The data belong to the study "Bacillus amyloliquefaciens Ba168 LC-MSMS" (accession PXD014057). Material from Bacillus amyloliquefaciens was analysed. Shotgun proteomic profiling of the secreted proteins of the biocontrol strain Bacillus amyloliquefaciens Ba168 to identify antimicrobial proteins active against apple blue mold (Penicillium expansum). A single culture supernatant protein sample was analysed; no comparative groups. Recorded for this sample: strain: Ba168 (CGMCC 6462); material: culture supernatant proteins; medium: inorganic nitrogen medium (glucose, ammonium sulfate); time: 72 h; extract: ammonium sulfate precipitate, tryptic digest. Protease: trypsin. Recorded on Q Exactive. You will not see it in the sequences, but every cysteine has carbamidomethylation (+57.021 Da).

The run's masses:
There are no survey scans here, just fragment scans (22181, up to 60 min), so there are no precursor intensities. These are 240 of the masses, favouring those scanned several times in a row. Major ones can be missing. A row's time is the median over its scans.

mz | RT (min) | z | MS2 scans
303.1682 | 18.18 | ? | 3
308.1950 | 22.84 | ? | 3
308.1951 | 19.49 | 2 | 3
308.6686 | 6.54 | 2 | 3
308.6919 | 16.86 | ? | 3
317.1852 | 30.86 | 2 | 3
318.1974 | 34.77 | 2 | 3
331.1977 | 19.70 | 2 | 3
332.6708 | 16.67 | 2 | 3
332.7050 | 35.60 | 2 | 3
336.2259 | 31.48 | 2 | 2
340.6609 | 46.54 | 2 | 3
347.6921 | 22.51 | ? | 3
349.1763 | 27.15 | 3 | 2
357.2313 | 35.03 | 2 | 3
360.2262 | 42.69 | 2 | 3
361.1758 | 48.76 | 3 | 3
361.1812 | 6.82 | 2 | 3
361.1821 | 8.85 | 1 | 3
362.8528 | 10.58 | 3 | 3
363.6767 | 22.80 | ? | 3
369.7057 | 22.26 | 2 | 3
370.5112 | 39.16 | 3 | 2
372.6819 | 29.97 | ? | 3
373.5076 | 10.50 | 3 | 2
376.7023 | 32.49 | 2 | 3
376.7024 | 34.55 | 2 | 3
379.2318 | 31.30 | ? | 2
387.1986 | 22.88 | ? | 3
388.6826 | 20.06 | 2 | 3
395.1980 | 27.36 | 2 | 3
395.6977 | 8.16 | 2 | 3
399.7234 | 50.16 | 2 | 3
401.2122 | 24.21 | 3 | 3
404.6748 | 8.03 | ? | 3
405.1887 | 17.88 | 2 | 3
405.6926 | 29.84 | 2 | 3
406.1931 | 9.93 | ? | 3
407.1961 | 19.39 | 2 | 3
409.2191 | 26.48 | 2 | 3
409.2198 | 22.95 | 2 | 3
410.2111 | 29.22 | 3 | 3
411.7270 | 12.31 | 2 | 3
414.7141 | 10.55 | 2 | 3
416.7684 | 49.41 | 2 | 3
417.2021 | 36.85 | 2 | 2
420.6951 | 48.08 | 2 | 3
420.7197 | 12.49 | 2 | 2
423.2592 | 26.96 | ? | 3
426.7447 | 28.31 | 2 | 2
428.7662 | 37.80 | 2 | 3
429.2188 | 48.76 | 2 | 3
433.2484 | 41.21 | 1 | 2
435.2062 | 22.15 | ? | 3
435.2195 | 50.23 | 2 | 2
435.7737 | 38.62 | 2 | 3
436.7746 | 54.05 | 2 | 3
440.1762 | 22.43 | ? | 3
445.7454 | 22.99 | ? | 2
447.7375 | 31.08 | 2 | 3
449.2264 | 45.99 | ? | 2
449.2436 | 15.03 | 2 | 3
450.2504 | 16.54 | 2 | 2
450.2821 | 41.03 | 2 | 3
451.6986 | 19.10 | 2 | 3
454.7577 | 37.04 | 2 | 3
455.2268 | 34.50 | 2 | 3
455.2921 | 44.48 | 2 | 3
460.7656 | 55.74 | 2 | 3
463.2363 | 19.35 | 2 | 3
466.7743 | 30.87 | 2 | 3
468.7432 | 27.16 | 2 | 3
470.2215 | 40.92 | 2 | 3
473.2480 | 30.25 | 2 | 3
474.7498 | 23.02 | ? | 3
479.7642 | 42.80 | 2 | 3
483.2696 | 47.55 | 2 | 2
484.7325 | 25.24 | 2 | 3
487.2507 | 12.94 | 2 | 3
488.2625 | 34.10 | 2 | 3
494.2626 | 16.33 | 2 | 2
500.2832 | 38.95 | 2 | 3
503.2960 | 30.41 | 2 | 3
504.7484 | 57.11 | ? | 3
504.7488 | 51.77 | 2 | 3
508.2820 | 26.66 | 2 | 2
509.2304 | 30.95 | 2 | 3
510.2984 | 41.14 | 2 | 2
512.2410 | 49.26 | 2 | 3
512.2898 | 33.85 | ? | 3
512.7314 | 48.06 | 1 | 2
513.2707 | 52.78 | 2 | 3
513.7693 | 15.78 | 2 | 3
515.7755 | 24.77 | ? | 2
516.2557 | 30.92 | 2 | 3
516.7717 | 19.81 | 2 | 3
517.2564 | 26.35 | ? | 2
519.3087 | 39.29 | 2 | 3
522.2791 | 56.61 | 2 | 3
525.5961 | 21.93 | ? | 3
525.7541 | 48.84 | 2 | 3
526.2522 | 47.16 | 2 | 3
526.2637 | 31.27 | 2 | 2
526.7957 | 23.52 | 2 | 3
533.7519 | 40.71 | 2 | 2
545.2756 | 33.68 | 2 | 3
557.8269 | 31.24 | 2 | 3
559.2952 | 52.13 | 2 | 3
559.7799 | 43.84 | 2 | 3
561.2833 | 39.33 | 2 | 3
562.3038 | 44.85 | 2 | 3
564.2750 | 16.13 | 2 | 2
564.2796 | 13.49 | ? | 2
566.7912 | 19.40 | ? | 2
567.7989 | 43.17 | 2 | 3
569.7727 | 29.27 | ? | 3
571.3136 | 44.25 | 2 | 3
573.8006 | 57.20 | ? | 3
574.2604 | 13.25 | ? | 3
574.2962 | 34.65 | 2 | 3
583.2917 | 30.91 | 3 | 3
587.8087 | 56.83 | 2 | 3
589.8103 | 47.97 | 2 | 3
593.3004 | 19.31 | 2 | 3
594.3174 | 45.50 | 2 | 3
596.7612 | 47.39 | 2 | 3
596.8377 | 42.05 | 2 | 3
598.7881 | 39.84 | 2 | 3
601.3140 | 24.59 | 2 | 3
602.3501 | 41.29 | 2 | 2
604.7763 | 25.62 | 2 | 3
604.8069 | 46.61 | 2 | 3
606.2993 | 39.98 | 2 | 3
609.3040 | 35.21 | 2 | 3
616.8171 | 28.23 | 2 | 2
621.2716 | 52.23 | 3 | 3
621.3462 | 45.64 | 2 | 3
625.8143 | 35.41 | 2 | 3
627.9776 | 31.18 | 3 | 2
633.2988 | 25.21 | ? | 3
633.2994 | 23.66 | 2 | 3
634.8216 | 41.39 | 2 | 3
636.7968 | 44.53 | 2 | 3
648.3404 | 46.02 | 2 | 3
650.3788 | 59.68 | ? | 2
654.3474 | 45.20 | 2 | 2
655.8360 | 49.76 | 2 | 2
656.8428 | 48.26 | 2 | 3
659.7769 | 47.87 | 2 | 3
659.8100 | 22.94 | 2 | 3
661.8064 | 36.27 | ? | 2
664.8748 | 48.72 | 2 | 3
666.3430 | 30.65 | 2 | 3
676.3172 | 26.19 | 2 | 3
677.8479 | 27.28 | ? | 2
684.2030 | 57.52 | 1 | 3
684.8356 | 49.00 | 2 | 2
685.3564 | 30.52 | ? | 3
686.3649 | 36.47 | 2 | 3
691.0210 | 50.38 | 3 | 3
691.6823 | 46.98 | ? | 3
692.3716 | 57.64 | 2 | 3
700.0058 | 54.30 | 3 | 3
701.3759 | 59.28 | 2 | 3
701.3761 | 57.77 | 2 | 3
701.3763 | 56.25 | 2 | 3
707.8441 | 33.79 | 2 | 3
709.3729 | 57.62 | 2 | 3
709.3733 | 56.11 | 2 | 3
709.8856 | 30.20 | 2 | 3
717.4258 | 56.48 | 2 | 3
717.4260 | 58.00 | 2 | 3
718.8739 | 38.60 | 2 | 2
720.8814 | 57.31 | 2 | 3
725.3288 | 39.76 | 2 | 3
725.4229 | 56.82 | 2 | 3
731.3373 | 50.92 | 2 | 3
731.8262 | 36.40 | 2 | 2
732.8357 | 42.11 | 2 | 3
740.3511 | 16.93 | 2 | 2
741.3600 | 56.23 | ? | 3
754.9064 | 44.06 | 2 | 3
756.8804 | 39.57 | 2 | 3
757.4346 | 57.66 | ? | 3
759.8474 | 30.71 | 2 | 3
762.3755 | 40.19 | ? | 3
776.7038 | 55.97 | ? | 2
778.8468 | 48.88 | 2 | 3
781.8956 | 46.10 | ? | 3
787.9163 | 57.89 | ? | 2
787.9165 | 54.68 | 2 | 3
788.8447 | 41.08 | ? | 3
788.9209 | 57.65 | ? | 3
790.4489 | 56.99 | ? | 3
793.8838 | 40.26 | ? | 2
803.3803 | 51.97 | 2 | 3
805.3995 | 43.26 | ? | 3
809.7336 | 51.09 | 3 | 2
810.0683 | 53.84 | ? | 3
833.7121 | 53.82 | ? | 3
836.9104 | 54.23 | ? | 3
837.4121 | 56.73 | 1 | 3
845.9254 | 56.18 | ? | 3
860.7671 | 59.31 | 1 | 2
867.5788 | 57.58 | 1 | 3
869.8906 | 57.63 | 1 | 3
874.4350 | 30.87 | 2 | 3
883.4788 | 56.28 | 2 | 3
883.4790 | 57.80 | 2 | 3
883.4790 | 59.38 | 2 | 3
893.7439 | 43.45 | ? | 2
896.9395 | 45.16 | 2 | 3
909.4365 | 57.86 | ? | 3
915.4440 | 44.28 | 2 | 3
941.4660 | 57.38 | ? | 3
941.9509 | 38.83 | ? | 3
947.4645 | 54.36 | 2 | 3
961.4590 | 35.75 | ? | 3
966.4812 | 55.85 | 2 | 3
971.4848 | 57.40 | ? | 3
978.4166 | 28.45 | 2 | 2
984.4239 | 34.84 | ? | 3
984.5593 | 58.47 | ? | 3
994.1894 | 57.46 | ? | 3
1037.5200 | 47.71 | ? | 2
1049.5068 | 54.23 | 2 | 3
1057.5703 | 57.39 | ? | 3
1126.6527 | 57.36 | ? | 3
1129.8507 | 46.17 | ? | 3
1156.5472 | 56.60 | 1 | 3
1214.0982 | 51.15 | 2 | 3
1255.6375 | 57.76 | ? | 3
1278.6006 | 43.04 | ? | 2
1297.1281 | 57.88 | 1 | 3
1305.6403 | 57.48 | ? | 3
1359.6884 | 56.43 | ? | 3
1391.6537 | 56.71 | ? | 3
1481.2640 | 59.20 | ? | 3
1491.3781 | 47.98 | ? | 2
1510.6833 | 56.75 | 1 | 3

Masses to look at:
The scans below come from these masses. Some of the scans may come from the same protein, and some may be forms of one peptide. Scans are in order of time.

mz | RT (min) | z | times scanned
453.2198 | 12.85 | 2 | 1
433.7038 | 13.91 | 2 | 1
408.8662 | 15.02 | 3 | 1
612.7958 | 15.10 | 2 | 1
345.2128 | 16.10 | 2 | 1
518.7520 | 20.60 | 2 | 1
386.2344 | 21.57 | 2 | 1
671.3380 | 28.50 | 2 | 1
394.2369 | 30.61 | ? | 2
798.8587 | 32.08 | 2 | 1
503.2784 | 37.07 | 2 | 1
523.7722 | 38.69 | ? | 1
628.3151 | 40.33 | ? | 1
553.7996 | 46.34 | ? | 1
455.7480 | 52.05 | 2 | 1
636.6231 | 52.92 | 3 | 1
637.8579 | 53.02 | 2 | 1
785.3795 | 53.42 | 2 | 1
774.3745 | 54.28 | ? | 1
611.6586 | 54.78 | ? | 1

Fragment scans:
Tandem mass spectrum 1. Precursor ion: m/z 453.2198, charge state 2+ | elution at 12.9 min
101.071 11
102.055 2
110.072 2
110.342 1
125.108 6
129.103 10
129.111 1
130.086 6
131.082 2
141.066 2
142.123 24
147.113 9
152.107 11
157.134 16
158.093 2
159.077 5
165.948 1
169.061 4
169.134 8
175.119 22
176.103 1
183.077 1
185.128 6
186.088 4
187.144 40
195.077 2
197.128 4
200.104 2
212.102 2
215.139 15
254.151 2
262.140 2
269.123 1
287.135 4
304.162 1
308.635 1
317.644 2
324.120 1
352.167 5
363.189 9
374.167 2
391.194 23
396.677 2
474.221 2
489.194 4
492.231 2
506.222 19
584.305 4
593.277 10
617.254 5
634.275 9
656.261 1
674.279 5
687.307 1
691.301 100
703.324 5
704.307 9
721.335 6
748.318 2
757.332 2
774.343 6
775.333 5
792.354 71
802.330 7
Fragment annotation:
m/z 175.12: y1 +R
m/z 304.16: y2 +E
m/z 391.19: y3 +S
m/z 506.22: y4 +D
m/z 634.28: y5 +Q
m/z 317.64: y5 2+
m/z 691.30: y6 +G
m/z 792.35: y7 +T
m/z 396.68: y7 2+
m/z 215.14: b2 +LT
m/z 158.09: y1-NH3
m/z 287.14: y2-NH3
m/z 374.17: y3-NH3
m/z 489.19: y4-NH3
m/z 617.25: y5-NH3
m/z 308.64: y5-H2O 2+
m/z 674.28: y6-NH3
m/z 774.34: y7-H2O
m/z 197.13: b2-H2O
m/z 254.15: b3-H2O
m/z 187.14: a2
m/z 131.08: int(TG-CO)
m/z 141.07: int(TG-H2O)
m/z 159.08: int(TG)
m/z 186.09: int(GQ)
m/z 101.07: imm(Q)
m/z 102.06: imm(E)
Candidates:
1. LTGQDSER - 99%
Protein: 2-oxoglutarate dehydrogenase E1 component (odhA, A0AAP7N6G8)

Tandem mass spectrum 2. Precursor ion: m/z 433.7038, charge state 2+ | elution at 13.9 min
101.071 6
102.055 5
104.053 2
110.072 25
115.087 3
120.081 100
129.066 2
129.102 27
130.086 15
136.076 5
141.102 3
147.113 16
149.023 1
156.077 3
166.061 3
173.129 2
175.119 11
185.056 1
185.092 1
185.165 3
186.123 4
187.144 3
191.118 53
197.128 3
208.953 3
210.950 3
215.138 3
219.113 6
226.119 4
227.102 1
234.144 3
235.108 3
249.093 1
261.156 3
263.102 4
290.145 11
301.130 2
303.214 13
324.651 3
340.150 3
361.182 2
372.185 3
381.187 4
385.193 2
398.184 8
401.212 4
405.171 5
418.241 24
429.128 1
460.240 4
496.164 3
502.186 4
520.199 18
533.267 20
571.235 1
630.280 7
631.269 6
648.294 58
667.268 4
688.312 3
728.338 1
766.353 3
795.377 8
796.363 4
Fragment annotation:
m/z 147.11: y1 +K
m/z 303.21: y2 +R
m/z 418.24: y3 +D
m/z 533.27: y4 +D
m/z 648.29: y5 +D
m/z 324.65: y5 2+
m/z 398.18: y6 2+ +F
m/z 219.11: b2 +AF
m/z 129.10: y1-H2O
m/z 130.09: y1-NH3
m/z 401.21: y3-NH3
m/z 630.28: y5-H2O
m/z 631.27: y5-NH3
m/z 191.12: a2
m/z 235.11: int(FD-CO)
m/z 263.10: int(FD)
m/z 502.19: int(DDDR)
m/z 120.08: imm(F)
Candidates:
1. AFDDDRK - 99%
Protein: 2-oxoglutarate dehydrogenase E1 component (odhA, A0AAP7N6G8)

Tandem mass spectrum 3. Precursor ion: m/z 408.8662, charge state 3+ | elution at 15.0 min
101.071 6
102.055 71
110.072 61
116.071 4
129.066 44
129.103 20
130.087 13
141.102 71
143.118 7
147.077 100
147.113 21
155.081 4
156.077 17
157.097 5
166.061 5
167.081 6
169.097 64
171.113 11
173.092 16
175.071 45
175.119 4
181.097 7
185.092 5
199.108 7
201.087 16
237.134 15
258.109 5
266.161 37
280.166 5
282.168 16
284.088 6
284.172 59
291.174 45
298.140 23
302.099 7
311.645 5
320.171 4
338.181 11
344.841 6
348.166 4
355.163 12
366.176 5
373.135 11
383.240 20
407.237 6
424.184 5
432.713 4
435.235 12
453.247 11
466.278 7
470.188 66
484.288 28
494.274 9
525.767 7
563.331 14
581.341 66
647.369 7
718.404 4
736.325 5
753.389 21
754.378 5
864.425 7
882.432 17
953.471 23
Fragment annotation:
m/z 147.11: y1 +K
m/z 284.17: y2 +H
m/z 383.24: y3 +V
m/z 484.29: y4 +T
m/z 581.34: y5 +P
m/z 291.17: y5 2+
m/z 753.39: y7 +GD
m/z 882.43: y8 +E
m/z 953.47: y9 +A
m/z 525.77: y10 2+ +P
m/z 175.07: b2 +SS
m/z 129.10: y1-H2O
m/z 130.09: y1-NH3
m/z 266.16: y2-H2O
m/z 466.28: y4-H2O
m/z 563.33: y5-H2O
m/z 282.17: y5-H2O 2+
m/z 864.43: y8-H2O
m/z 432.71: y8-H2O 2+
m/z 147.08: a2
m/z 141.10: int(PA-CO)
m/z 157.10: int(SP-CO)
m/z 167.08: int(SP-H2O)
m/z 169.10: int(PA)
m/z 171.11: int(PT-CO)
m/z 173.09: int(AE-CO)
m/z 181.10: int(PT-H2O)
m/z 185.09: int(SP)
m/z 199.11: int(PT)
m/z 201.09: int(AE)
m/z 237.13: int(VH)
m/z 258.11: int(AEG)
m/z 284.09: int(EGD-H2O)
m/z 298.14: int(PAE)
m/z 302.10: int(EGD)
m/z 320.17: int(TVH-H2O)
m/z 338.18: int(TVH)
m/z 355.16: int(PAEG)
m/z 373.14: int(AEGD)
m/z 435.24: int(PTVH)
m/z 470.19: int(PAEGD)
m/z 102.06: imm(E)
m/z 110.07: imm(H)
Candidates:
1. SSPAEGDPTVHK - 99%
Protein: 2-oxoglutarate dehydrogenase E1 component (odhA, A0AAP7N6G8)

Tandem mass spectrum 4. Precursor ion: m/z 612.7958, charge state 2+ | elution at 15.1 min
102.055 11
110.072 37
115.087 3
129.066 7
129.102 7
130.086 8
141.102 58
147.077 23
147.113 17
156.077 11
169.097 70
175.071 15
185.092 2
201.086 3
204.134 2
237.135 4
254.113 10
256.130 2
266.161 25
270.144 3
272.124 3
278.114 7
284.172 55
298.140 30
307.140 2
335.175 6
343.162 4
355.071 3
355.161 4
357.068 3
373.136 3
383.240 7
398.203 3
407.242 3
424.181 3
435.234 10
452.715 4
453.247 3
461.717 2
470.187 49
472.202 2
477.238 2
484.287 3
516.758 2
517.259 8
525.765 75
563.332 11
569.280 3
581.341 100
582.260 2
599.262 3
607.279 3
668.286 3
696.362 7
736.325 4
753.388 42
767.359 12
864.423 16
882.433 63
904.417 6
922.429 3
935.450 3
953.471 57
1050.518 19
Same neutral mass as scan 3, in a different charge state and at about the same time. Shared peaks include that scan's y2, y3, y4, y5, y7, y8, y9 and y10 2+.
Fragment annotation:
m/z 147.11: y1 +K
m/z 284.17: y2 +H
m/z 383.24: y3 +V
m/z 484.29: y4 +T
m/z 581.34: y5 +P
m/z 696.36: y6 +D
m/z 753.39: y7 +G
m/z 882.43: y8 +E
m/z 953.47: y9 +A
m/z 477.24: y9 2+
m/z 1050.52: y10 +P
m/z 525.77: y10 2+
m/z 569.28: y11 2+ +S
m/z 175.07: b2 +SS
m/z 272.12: b3 +P
m/z 343.16: b4 +A
m/z 472.20: b5 +E
m/z 129.10: y1-H2O
m/z 130.09: y1-NH3
m/z 266.16: y2-H2O
m/z 563.33: y5-H2O
m/z 864.42: y8-H2O
m/z 935.45: y9-H2O
m/z 516.76: y10-H2O 2+
m/z 254.11: b3-H2O
m/z 147.08: a2
m/z 141.10: int(PA-CO)
m/z 169.10: int(PA)
m/z 185.09: int(SP)
m/z 201.09: int(AE)
m/z 237.14: int(VH)
m/z 256.13: int(SPA)
m/z 298.14: int(PAE)
m/z 355.16: int(PAEG)
m/z 373.14: int(AEGD)
m/z 435.23: int(PTVH)
m/z 470.19: int(PAEGD)
m/z 102.06: imm(E)
m/z 110.07: imm(H)
Candidates:
1. SSPAEGDPTVHK - 99%
Protein: 2-oxoglutarate dehydrogenase E1 component (odhA, A0AAP7N6G8)

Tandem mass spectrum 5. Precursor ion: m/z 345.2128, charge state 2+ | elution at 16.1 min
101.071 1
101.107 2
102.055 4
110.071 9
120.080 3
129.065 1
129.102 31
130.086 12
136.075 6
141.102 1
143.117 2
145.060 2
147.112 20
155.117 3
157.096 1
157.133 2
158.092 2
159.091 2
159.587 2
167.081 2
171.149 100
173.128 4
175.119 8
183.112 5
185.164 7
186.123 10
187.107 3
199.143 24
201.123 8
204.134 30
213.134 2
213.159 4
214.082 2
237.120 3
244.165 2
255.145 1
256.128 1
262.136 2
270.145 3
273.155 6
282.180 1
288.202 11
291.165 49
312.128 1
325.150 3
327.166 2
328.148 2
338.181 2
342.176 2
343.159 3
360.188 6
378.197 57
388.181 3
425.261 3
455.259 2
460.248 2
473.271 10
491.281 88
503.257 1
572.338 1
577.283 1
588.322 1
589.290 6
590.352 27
Fragment annotation:
m/z 147.11: y1 +K
m/z 204.13: y2 +G
m/z 291.17: y3 +S
m/z 378.20: y4 +S
m/z 491.28: y5 +L
m/z 590.35: y6 +V
m/z 199.14: b2 +VV
m/z 129.10: y1-H2O
m/z 130.09: y1-NH3
m/z 186.12: y2-H2O
m/z 187.11: y2-NH3
m/z 273.16: y3-H2O
m/z 360.19: y4-H2O
m/z 473.27: y5-H2O
m/z 572.34: y6-H2O
m/z 171.15: a2
m/z 145.06: int(SG)
m/z 173.13: int(LS-CO)
m/z 183.11: int(LS-H2O)
m/z 185.16: int(VL-CO)
m/z 201.12: int(LS)
m/z 213.16: int(VL)
m/z 101.11: imm(K)
Candidates:
1. VVLSSGK - 99%
Protein: 2-oxoglutarate dehydrogenase E1 component (odhA, A0AAP7N6G8)

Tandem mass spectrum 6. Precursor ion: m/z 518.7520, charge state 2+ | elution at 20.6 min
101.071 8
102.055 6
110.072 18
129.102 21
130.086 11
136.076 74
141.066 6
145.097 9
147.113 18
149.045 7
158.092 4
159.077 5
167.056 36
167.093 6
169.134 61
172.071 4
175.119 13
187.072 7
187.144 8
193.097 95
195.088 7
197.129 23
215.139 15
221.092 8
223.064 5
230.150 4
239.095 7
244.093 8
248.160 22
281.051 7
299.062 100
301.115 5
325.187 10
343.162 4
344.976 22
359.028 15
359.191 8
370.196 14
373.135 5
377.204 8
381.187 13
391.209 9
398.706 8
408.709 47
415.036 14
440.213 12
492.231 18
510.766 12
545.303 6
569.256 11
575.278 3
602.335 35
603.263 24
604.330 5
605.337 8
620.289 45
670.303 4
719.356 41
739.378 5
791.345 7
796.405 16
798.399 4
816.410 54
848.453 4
Fragment annotation:
m/z 147.11: y1 +K
m/z 248.16: y2 +T
m/z 377.20: y3 +E
m/z 492.23: y4 +D
m/z 620.29: y5 +Q
m/z 719.36: y6 +V
m/z 816.41: y7 +P
m/z 408.71: y7 2+
m/z 221.09: b2 +GY
m/z 129.10: y1-H2O
m/z 130.09: y1-NH3
m/z 230.15: y2-H2O
m/z 359.19: y3-H2O
m/z 603.26: y5-NH3
m/z 798.40: y7-H2O
m/z 193.10: a2
m/z 169.13: int(PV-CO)
m/z 197.13: int(PV)
m/z 244.09: int(QD)
m/z 325.19: int(PVQ)
m/z 343.16: int(VQD)
m/z 373.14: int(QDE)
m/z 440.21: int(PVQD)
m/z 569.26: int(PVQDE)
m/z 670.30: int(PVQDET)
m/z 101.07: imm(Q)
m/z 102.06: imm(E)
m/z 136.08: imm(Y)
Candidates:
1. GYPVQDETK - 99%
Protein: 2-oxoglutarate dehydrogenase E1 component (odhA, A0AAP7N6G8)

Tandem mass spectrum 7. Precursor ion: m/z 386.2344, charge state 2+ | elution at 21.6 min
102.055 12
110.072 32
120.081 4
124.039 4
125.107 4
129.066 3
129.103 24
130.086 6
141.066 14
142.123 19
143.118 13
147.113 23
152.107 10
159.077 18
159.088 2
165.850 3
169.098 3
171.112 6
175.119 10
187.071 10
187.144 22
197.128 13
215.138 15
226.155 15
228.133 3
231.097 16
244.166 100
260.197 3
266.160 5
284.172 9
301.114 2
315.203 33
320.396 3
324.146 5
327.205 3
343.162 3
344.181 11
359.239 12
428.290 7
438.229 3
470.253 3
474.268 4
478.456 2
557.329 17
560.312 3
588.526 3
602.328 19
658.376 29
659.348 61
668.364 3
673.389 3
Fragment annotation:
m/z 147.11: y1 +K
m/z 244.17: y2 +P
m/z 315.20: y3 +A
m/z 428.29: y4 +I
m/z 557.33: y5 +E
m/z 658.38: y6 +T
m/z 215.14: b2 +LT
m/z 344.18: b3 +E
m/z 129.10: y1-H2O
m/z 130.09: y1-NH3
m/z 226.16: y2-H2O
m/z 197.13: b2-H2O
m/z 187.14: a2
m/z 169.10: int(AP)
m/z 231.10: int(TE)
m/z 102.06: imm(E)
Candidates:
1. LTEIAPK - 99%
Protein: 2-oxoglutarate dehydrogenase E1 component (odhA, A0AAP7N6G8)

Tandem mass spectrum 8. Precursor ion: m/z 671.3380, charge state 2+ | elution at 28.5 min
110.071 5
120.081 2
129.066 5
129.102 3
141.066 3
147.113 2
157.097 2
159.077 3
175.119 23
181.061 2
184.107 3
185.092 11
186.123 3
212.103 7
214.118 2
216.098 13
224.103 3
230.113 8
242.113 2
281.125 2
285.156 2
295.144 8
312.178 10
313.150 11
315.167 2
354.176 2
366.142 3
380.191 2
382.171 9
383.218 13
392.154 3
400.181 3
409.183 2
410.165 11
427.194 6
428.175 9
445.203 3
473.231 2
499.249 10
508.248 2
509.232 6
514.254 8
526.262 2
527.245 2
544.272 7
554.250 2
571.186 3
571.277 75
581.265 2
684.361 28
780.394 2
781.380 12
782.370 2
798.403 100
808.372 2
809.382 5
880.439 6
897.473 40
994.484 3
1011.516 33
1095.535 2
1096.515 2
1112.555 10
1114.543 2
Fragment annotation:
m/z 175.12: y1 +R
m/z 312.18: y2 +H
m/z 383.22: y3 +A
m/z 514.25: y4 +M
m/z 571.28: y5 +G
m/z 684.36: y6 +I
m/z 798.40: y7 +N
m/z 897.47: y8 +V
m/z 1011.52: y9 +N
m/z 1112.56: y10 +T
m/z 129.07: b2 +AG
m/z 230.11: b3 +T
m/z 445.20: b5 +TN
m/z 544.27: b6 +V
m/z 554.25: y5-NH3
m/z 781.38: y7-NH3
m/z 880.44: y8-NH3
m/z 994.48: y9-NH3
m/z 1095.54: y10-NH3
m/z 212.10: b3-H2O
m/z 313.15: b4-H2O
m/z 427.19: b5-H2O
m/z 428.18: b5-NH3
m/z 526.26: b6-H2O
m/z 527.25: b6-NH3
m/z 141.07: int(GT-H2O)
m/z 159.08: int(GT)
m/z 186.12: int(NV-CO)
m/z 214.12: int(NV)
m/z 216.10: int(TN)
m/z 285.16: int(NIG)
m/z 315.17: int(TNV)
m/z 110.07: imm(H)
Candidates:
1. AGTTNVNIGMAHR - 99%
Protein: 2-oxoglutarate dehydrogenase E1 component (odhA, A0AAP7N6G8)

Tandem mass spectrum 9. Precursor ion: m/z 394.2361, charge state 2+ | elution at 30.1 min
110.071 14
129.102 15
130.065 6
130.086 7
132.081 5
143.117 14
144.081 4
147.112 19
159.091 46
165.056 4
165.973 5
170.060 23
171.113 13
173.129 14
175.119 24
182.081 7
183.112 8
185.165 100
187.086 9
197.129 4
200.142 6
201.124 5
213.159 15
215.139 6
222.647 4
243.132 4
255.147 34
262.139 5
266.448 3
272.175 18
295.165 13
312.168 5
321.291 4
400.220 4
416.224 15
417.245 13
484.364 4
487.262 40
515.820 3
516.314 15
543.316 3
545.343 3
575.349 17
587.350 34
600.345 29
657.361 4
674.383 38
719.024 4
Fragment annotation:
m/z 175.12: y1 +R
m/z 417.25: y3 +LE
m/z 516.31: y4 +V
m/z 587.35: y5 +A
m/z 674.38: y6 +S
m/z 201.12: b2 +LS
m/z 400.22: y3-NH3
m/z 657.36: y6-NH3
m/z 183.11: b2-H2O
m/z 173.13: a2
Candidates:
1. LSAVLER - 99%
Protein: 2-oxoglutarate dehydrogenase E1 component (odhA, A0AAP7N6G8)

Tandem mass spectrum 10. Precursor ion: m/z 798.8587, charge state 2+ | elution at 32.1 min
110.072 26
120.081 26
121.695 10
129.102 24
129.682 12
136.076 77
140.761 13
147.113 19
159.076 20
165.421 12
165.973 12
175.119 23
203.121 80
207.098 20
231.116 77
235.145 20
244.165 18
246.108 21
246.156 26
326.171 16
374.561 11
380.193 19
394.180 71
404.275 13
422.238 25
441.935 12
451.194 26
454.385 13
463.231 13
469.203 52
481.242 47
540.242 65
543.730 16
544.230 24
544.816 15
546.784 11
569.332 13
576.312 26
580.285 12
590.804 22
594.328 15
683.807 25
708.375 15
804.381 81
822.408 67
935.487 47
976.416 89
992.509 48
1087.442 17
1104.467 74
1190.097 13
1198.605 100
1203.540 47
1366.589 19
Fragment annotation: nothing assigned
Candidates: none found

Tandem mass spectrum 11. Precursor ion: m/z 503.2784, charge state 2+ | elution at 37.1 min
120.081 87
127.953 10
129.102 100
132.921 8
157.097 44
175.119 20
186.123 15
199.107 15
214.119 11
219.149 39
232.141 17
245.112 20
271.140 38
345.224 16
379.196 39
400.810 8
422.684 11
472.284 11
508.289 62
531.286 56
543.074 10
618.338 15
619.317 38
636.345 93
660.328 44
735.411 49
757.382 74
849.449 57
Fragment annotation:
m/z 175.12: y1 +R
m/z 232.14: y2 +G
m/z 345.22: y3 +I
m/z 508.29: y4 +Y
m/z 636.35: y5 +Q
m/z 735.41: y6 +V
m/z 849.45: y7 +N
m/z 157.10: b2 +GV
m/z 271.14: b3 +N
m/z 619.32: y5-NH3
m/z 757.38: b7-NH3
m/z 129.10: a2
m/z 186.12: int(VN-CO)
m/z 214.12: int(VN)
Candidates:
1. GVNVQYIGR - 99%
Protein: 2-oxoglutarate dehydrogenase E1 component (odhA, A0AAP7N6G8)

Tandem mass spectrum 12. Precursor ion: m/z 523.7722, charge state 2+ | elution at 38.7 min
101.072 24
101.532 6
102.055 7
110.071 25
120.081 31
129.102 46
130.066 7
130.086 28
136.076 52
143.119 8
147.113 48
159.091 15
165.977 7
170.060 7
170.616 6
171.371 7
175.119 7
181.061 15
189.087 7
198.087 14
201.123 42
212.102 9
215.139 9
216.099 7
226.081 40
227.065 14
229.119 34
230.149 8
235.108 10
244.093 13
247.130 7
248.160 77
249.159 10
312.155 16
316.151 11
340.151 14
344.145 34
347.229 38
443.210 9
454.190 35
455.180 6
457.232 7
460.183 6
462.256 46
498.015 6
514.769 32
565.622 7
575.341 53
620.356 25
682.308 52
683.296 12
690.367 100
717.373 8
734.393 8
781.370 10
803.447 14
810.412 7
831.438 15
Fragment annotation:
m/z 147.11: y1 +K
m/z 248.16: y2 +T
m/z 347.23: y3 +V
m/z 462.26: y4 +D
m/z 575.34: y5 +I
m/z 690.37: y6 +D
m/z 803.45: y7 +I
m/z 244.09: b2 +QD
m/z 129.10: y1-H2O
m/z 130.09: y1-NH3
m/z 230.15: y2-H2O
m/z 226.08: b2-H2O
m/z 227.07: b2-NH3
m/z 340.15: b3-NH3
m/z 454.19: b4-H2O
m/z 455.18: b4-NH3
m/z 682.31: b6-H2O
m/z 781.37: b7-H2O
m/z 101.07: a1
m/z 216.10: a2
m/z 514.77: precursor-H2O 2+
m/z 201.12: int(VT)
m/z 229.12: int(DI)
m/z 316.15: int(DVT)
m/z 344.15: int(DID)
m/z 443.21: int(DIDV)
m/z 457.23: int(DIDI)
Candidates:
1. QDIDIDVTK - 99%
Protein: Feruloyl esterase (A0A1B1WA13)

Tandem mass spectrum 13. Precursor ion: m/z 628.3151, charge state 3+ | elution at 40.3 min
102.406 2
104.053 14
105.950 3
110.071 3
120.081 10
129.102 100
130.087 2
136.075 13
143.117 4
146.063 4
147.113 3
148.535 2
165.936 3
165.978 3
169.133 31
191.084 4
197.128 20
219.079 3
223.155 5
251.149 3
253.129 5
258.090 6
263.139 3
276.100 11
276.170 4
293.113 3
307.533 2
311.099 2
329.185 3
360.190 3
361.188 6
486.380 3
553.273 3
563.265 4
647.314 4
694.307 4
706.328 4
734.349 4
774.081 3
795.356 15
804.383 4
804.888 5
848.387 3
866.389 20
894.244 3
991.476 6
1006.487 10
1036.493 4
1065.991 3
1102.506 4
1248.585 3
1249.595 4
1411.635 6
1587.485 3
Fragment annotation:
m/z 147.11: y1 +K
m/z 647.31: y5
m/z 734.35: y6 +S
m/z 991.48: y9 +SGL
m/z 1248.59: y11 +EQ
m/z 1411.64: y12 +Y
m/z 706.33: y12 2+
m/z 276.17: b2 +FK
m/z 1036.49: b9
m/z 804.38: b14 2+
m/z 129.10: y1-H2O
m/z 130.09: y1-NH3
m/z 1102.51: y10-NH3
m/z 110.07: imm(H)
m/z 120.08: imm(F)
m/z 136.08: imm(Y)
m/z 804.89: b14 2+ isotope
m/z 1249.60: y11 isotope
Candidates:
1. FKPVYEQSGLSHAYEK - 99%
Protein: 2-oxoglutarate dehydrogenase E1 component (odhA, A0AAP7N6G8)
Probably mixed in: MSGIATMTDEAK/2 at m/z 627.79, with b2 219.08, b3 276.10, y5 563.27, y6 694.31, y7 795.36, y8 866.39

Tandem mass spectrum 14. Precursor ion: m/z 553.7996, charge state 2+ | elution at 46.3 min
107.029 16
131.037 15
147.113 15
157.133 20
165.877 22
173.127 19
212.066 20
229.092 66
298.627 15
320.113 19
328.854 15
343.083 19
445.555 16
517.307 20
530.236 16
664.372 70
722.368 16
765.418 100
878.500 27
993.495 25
Fragment annotation:
m/z 517.31: y4
m/z 664.37: y5 +F
m/z 765.42: y6 +T
m/z 878.50: y7 +L
m/z 229.09: b2 +NN
m/z 212.07: b2-NH3
Candidates:
1. NNLTFIQTR - 99%
Protein: Pyruvate oxidase (PV946_15890, A0AAP3YHE6)

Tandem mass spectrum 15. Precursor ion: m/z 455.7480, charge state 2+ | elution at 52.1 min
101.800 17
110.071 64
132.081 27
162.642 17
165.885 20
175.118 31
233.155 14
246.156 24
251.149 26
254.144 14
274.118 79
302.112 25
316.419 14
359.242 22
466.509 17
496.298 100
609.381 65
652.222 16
Fragment annotation:
m/z 175.12: y1 +R
m/z 246.16: y2 +A
m/z 359.24: y3 +I
m/z 496.30: y4 +H
m/z 609.38: y5 +L
m/z 302.11: b2 +DW
m/z 274.12: a2
m/z 251.15: int(LH)
m/z 110.07: imm(H)
Candidates:
1. DWLHIAR - 99%
Protein: 2-oxoglutarate dehydrogenase E1 component (odhA, A0AAP7N6G8)

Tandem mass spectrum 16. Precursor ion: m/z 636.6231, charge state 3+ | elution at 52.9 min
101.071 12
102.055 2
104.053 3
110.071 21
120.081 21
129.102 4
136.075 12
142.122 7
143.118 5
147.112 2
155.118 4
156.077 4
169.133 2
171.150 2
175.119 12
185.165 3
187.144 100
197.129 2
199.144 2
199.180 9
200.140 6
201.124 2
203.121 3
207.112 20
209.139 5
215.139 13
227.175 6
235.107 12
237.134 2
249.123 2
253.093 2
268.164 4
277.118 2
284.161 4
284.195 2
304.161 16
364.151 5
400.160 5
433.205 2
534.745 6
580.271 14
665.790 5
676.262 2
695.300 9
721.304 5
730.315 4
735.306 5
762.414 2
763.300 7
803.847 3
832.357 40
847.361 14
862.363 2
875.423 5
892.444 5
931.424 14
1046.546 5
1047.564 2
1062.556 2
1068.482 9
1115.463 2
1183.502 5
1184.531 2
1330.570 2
Fragment annotation:
m/z 175.12: y1 +R
m/z 304.16: y2 +E
m/z 433.21: y3 +E
m/z 580.27: y4 +F
m/z 695.30: y5 +D
m/z 832.36: y6 +H
m/z 931.42: y7 +V
m/z 1068.48: y8 +H
m/z 534.75: y8 2+
m/z 1183.50: y9 +D
m/z 1330.57: y10 +F
m/z 665.79: y10 2+
m/z 730.32: y11 2+ +E
m/z 803.85: y12 2+ +F
m/z 847.36: y13 2+ +S
m/z 215.14: b2 +TI
m/z 721.30: y11-H2O 2+
m/z 197.13: b2-H2O
m/z 284.16: b3-H2O
m/z 187.14: a2
m/z 201.12: int(IS)
m/z 207.11: int(SF-CO)
m/z 209.14: int(HV-CO)
m/z 235.11: int(SF)
m/z 237.13: int(HV)
m/z 249.12: int(FE-CO)
m/z 253.09: int(DH)
m/z 277.12: int(FE)
m/z 364.15: int(SFE)
m/z 400.16: int(FDH)
m/z 102.06: imm(E)
m/z 110.07: imm(H)
m/z 120.08: imm(F)
Candidates:
1. TISFEFDHVHDFEER - 99%
Protein: 2-oxoglutarate dehydrogenase E1 component (odhA, A0AAP7N6G8)

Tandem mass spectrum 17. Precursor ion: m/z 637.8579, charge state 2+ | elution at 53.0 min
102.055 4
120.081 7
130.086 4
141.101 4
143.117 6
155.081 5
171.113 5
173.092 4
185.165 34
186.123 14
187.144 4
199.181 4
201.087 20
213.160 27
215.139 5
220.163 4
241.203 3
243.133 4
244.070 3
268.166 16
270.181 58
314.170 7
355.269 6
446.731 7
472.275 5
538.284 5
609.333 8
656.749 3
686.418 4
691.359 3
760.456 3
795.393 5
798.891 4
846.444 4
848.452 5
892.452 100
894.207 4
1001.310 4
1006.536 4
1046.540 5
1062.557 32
Fragment annotation:
m/z 609.33: y5
m/z 795.39: y7 +GE
m/z 892.45: y8 +P
m/z 446.73: y8 2+
m/z 1062.56: y10 +GL
m/z 213.16: b2 +VI
m/z 270.18: b3 +G
m/z 185.17: a2
m/z 143.12: int(IG-CO)
m/z 155.08: int(PG)
m/z 171.11: int(IG)
m/z 268.17: int(GLP)
m/z 102.06: imm(E)
Candidates:
1. VIGLPGESIAYR - 90%
Protein: Signal peptidase I (lepB, A0AAP4DIF7)

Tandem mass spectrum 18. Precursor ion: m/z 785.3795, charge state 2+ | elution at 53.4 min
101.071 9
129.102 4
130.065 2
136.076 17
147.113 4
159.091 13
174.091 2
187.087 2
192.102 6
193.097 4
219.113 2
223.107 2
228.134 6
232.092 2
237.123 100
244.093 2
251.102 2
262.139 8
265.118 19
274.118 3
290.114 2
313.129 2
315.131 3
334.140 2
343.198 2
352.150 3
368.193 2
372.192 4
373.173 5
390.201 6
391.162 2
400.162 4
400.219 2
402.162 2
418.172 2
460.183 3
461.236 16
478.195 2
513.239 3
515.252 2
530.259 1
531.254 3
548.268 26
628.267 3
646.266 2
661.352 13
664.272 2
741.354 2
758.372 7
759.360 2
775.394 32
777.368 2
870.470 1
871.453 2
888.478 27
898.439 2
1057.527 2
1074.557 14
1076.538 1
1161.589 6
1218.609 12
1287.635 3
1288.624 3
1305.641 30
Fragment annotation: nothing assigned
Candidates: no confident match

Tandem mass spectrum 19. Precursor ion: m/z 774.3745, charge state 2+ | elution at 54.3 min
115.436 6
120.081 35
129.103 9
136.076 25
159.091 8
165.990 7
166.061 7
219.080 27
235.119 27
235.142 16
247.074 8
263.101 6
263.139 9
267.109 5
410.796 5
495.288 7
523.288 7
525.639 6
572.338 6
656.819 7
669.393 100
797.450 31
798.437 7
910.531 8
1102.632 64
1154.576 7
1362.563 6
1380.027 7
Fragment annotation:
m/z 572.34: y5
m/z 669.39: y6 +P
m/z 797.45: y8 +GA
m/z 910.53: y9 +L
m/z 247.07: b2 +DM
m/z 129.10: y1-H2O
m/z 219.08: a2
m/z 263.10: int(FD)
m/z 523.29: int(PPSQI)
m/z 120.08: imm(F)
Candidates:
1. DMFDELGAPPSQIK - 90%
Protein: 2-oxoglutarate dehydrogenase E1 component (odhA, A0AAP7N6G8)

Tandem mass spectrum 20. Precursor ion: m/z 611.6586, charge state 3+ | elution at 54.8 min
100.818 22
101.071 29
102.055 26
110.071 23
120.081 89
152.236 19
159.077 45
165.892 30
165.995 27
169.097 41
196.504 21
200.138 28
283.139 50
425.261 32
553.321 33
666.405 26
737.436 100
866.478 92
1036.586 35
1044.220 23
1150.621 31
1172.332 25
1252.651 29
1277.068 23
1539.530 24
Fragment annotation:
m/z 425.26: y3 +HLR
m/z 553.32: y4 +Q
m/z 666.41: y5 +I
m/z 737.44: y6 +A
m/z 866.48: y7 +E
m/z 1036.59: y9 +GL
m/z 1150.62: y10 +N
m/z 159.08: a2
m/z 169.10: int(AP)
m/z 283.14: int(PAN)
m/z 101.07: imm(Q)
m/z 102.06: imm(E)
m/z 110.07: imm(H)
Candidates:
1. DAPANITNGLEAIQHLR - 90%
Protein: 2-oxoglutarate dehydrogenase E1 component (odhA, A0AAP7N6G8)

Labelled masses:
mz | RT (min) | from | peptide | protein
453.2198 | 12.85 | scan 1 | LTGQDSER | odhA
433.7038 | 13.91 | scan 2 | AFDDDRK | odhA
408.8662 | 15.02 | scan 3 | SSPAEGDPTVHK | odhA
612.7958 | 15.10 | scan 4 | SSPAEGDPTVHK | odhA
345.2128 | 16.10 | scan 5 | VVLSSGK | odhA
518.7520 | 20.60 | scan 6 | GYPVQDETK | odhA
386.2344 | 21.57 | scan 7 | LTEIAPK | odhA
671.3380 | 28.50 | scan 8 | AGTTNVNIGMAHR | odhA
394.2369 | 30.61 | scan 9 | LSAVLER | odhA
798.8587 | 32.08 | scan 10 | unknown | -
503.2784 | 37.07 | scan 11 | GVNVQYIGR | odhA
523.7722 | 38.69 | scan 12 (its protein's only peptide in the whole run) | QDIDIDVTK | Feruloyl esterase (A0A1B1WA13) (rests on one peptide)
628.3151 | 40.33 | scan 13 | FKPVYEQSGLSHAYEK | odhA
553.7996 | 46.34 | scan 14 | NNLTFIQTR | Pyruvate oxidase (A0AAP3YHE6)
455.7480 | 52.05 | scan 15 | DWLHIAR | odhA
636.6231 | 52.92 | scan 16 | TISFEFDHVHDFEER | odhA
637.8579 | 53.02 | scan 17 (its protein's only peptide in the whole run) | VIGLPGESIAYR | lepB (rests on one peptide)
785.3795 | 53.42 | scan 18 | unknown | -
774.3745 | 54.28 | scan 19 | DMFDELGAPPSQIK | odhA
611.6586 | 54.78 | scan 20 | DAPANITNGLEAIQHLR | odhA

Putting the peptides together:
- Scans 1, 2, 3, 4, 5, 6, 7, 8, 9, 11, 13, 15, 16, 19 and 20: 14 peptides of 2-oxoglutarate dehydrogenase E1 component (odhA, A0AAP7N6G8). These scans cover residues 43-56, 131-147, 153-167, 188-194, 237-249, 346-354, 588-594, 617-624, 806-821, 825-831, 848-854, 899-914 and 918-929 of its 944 residues.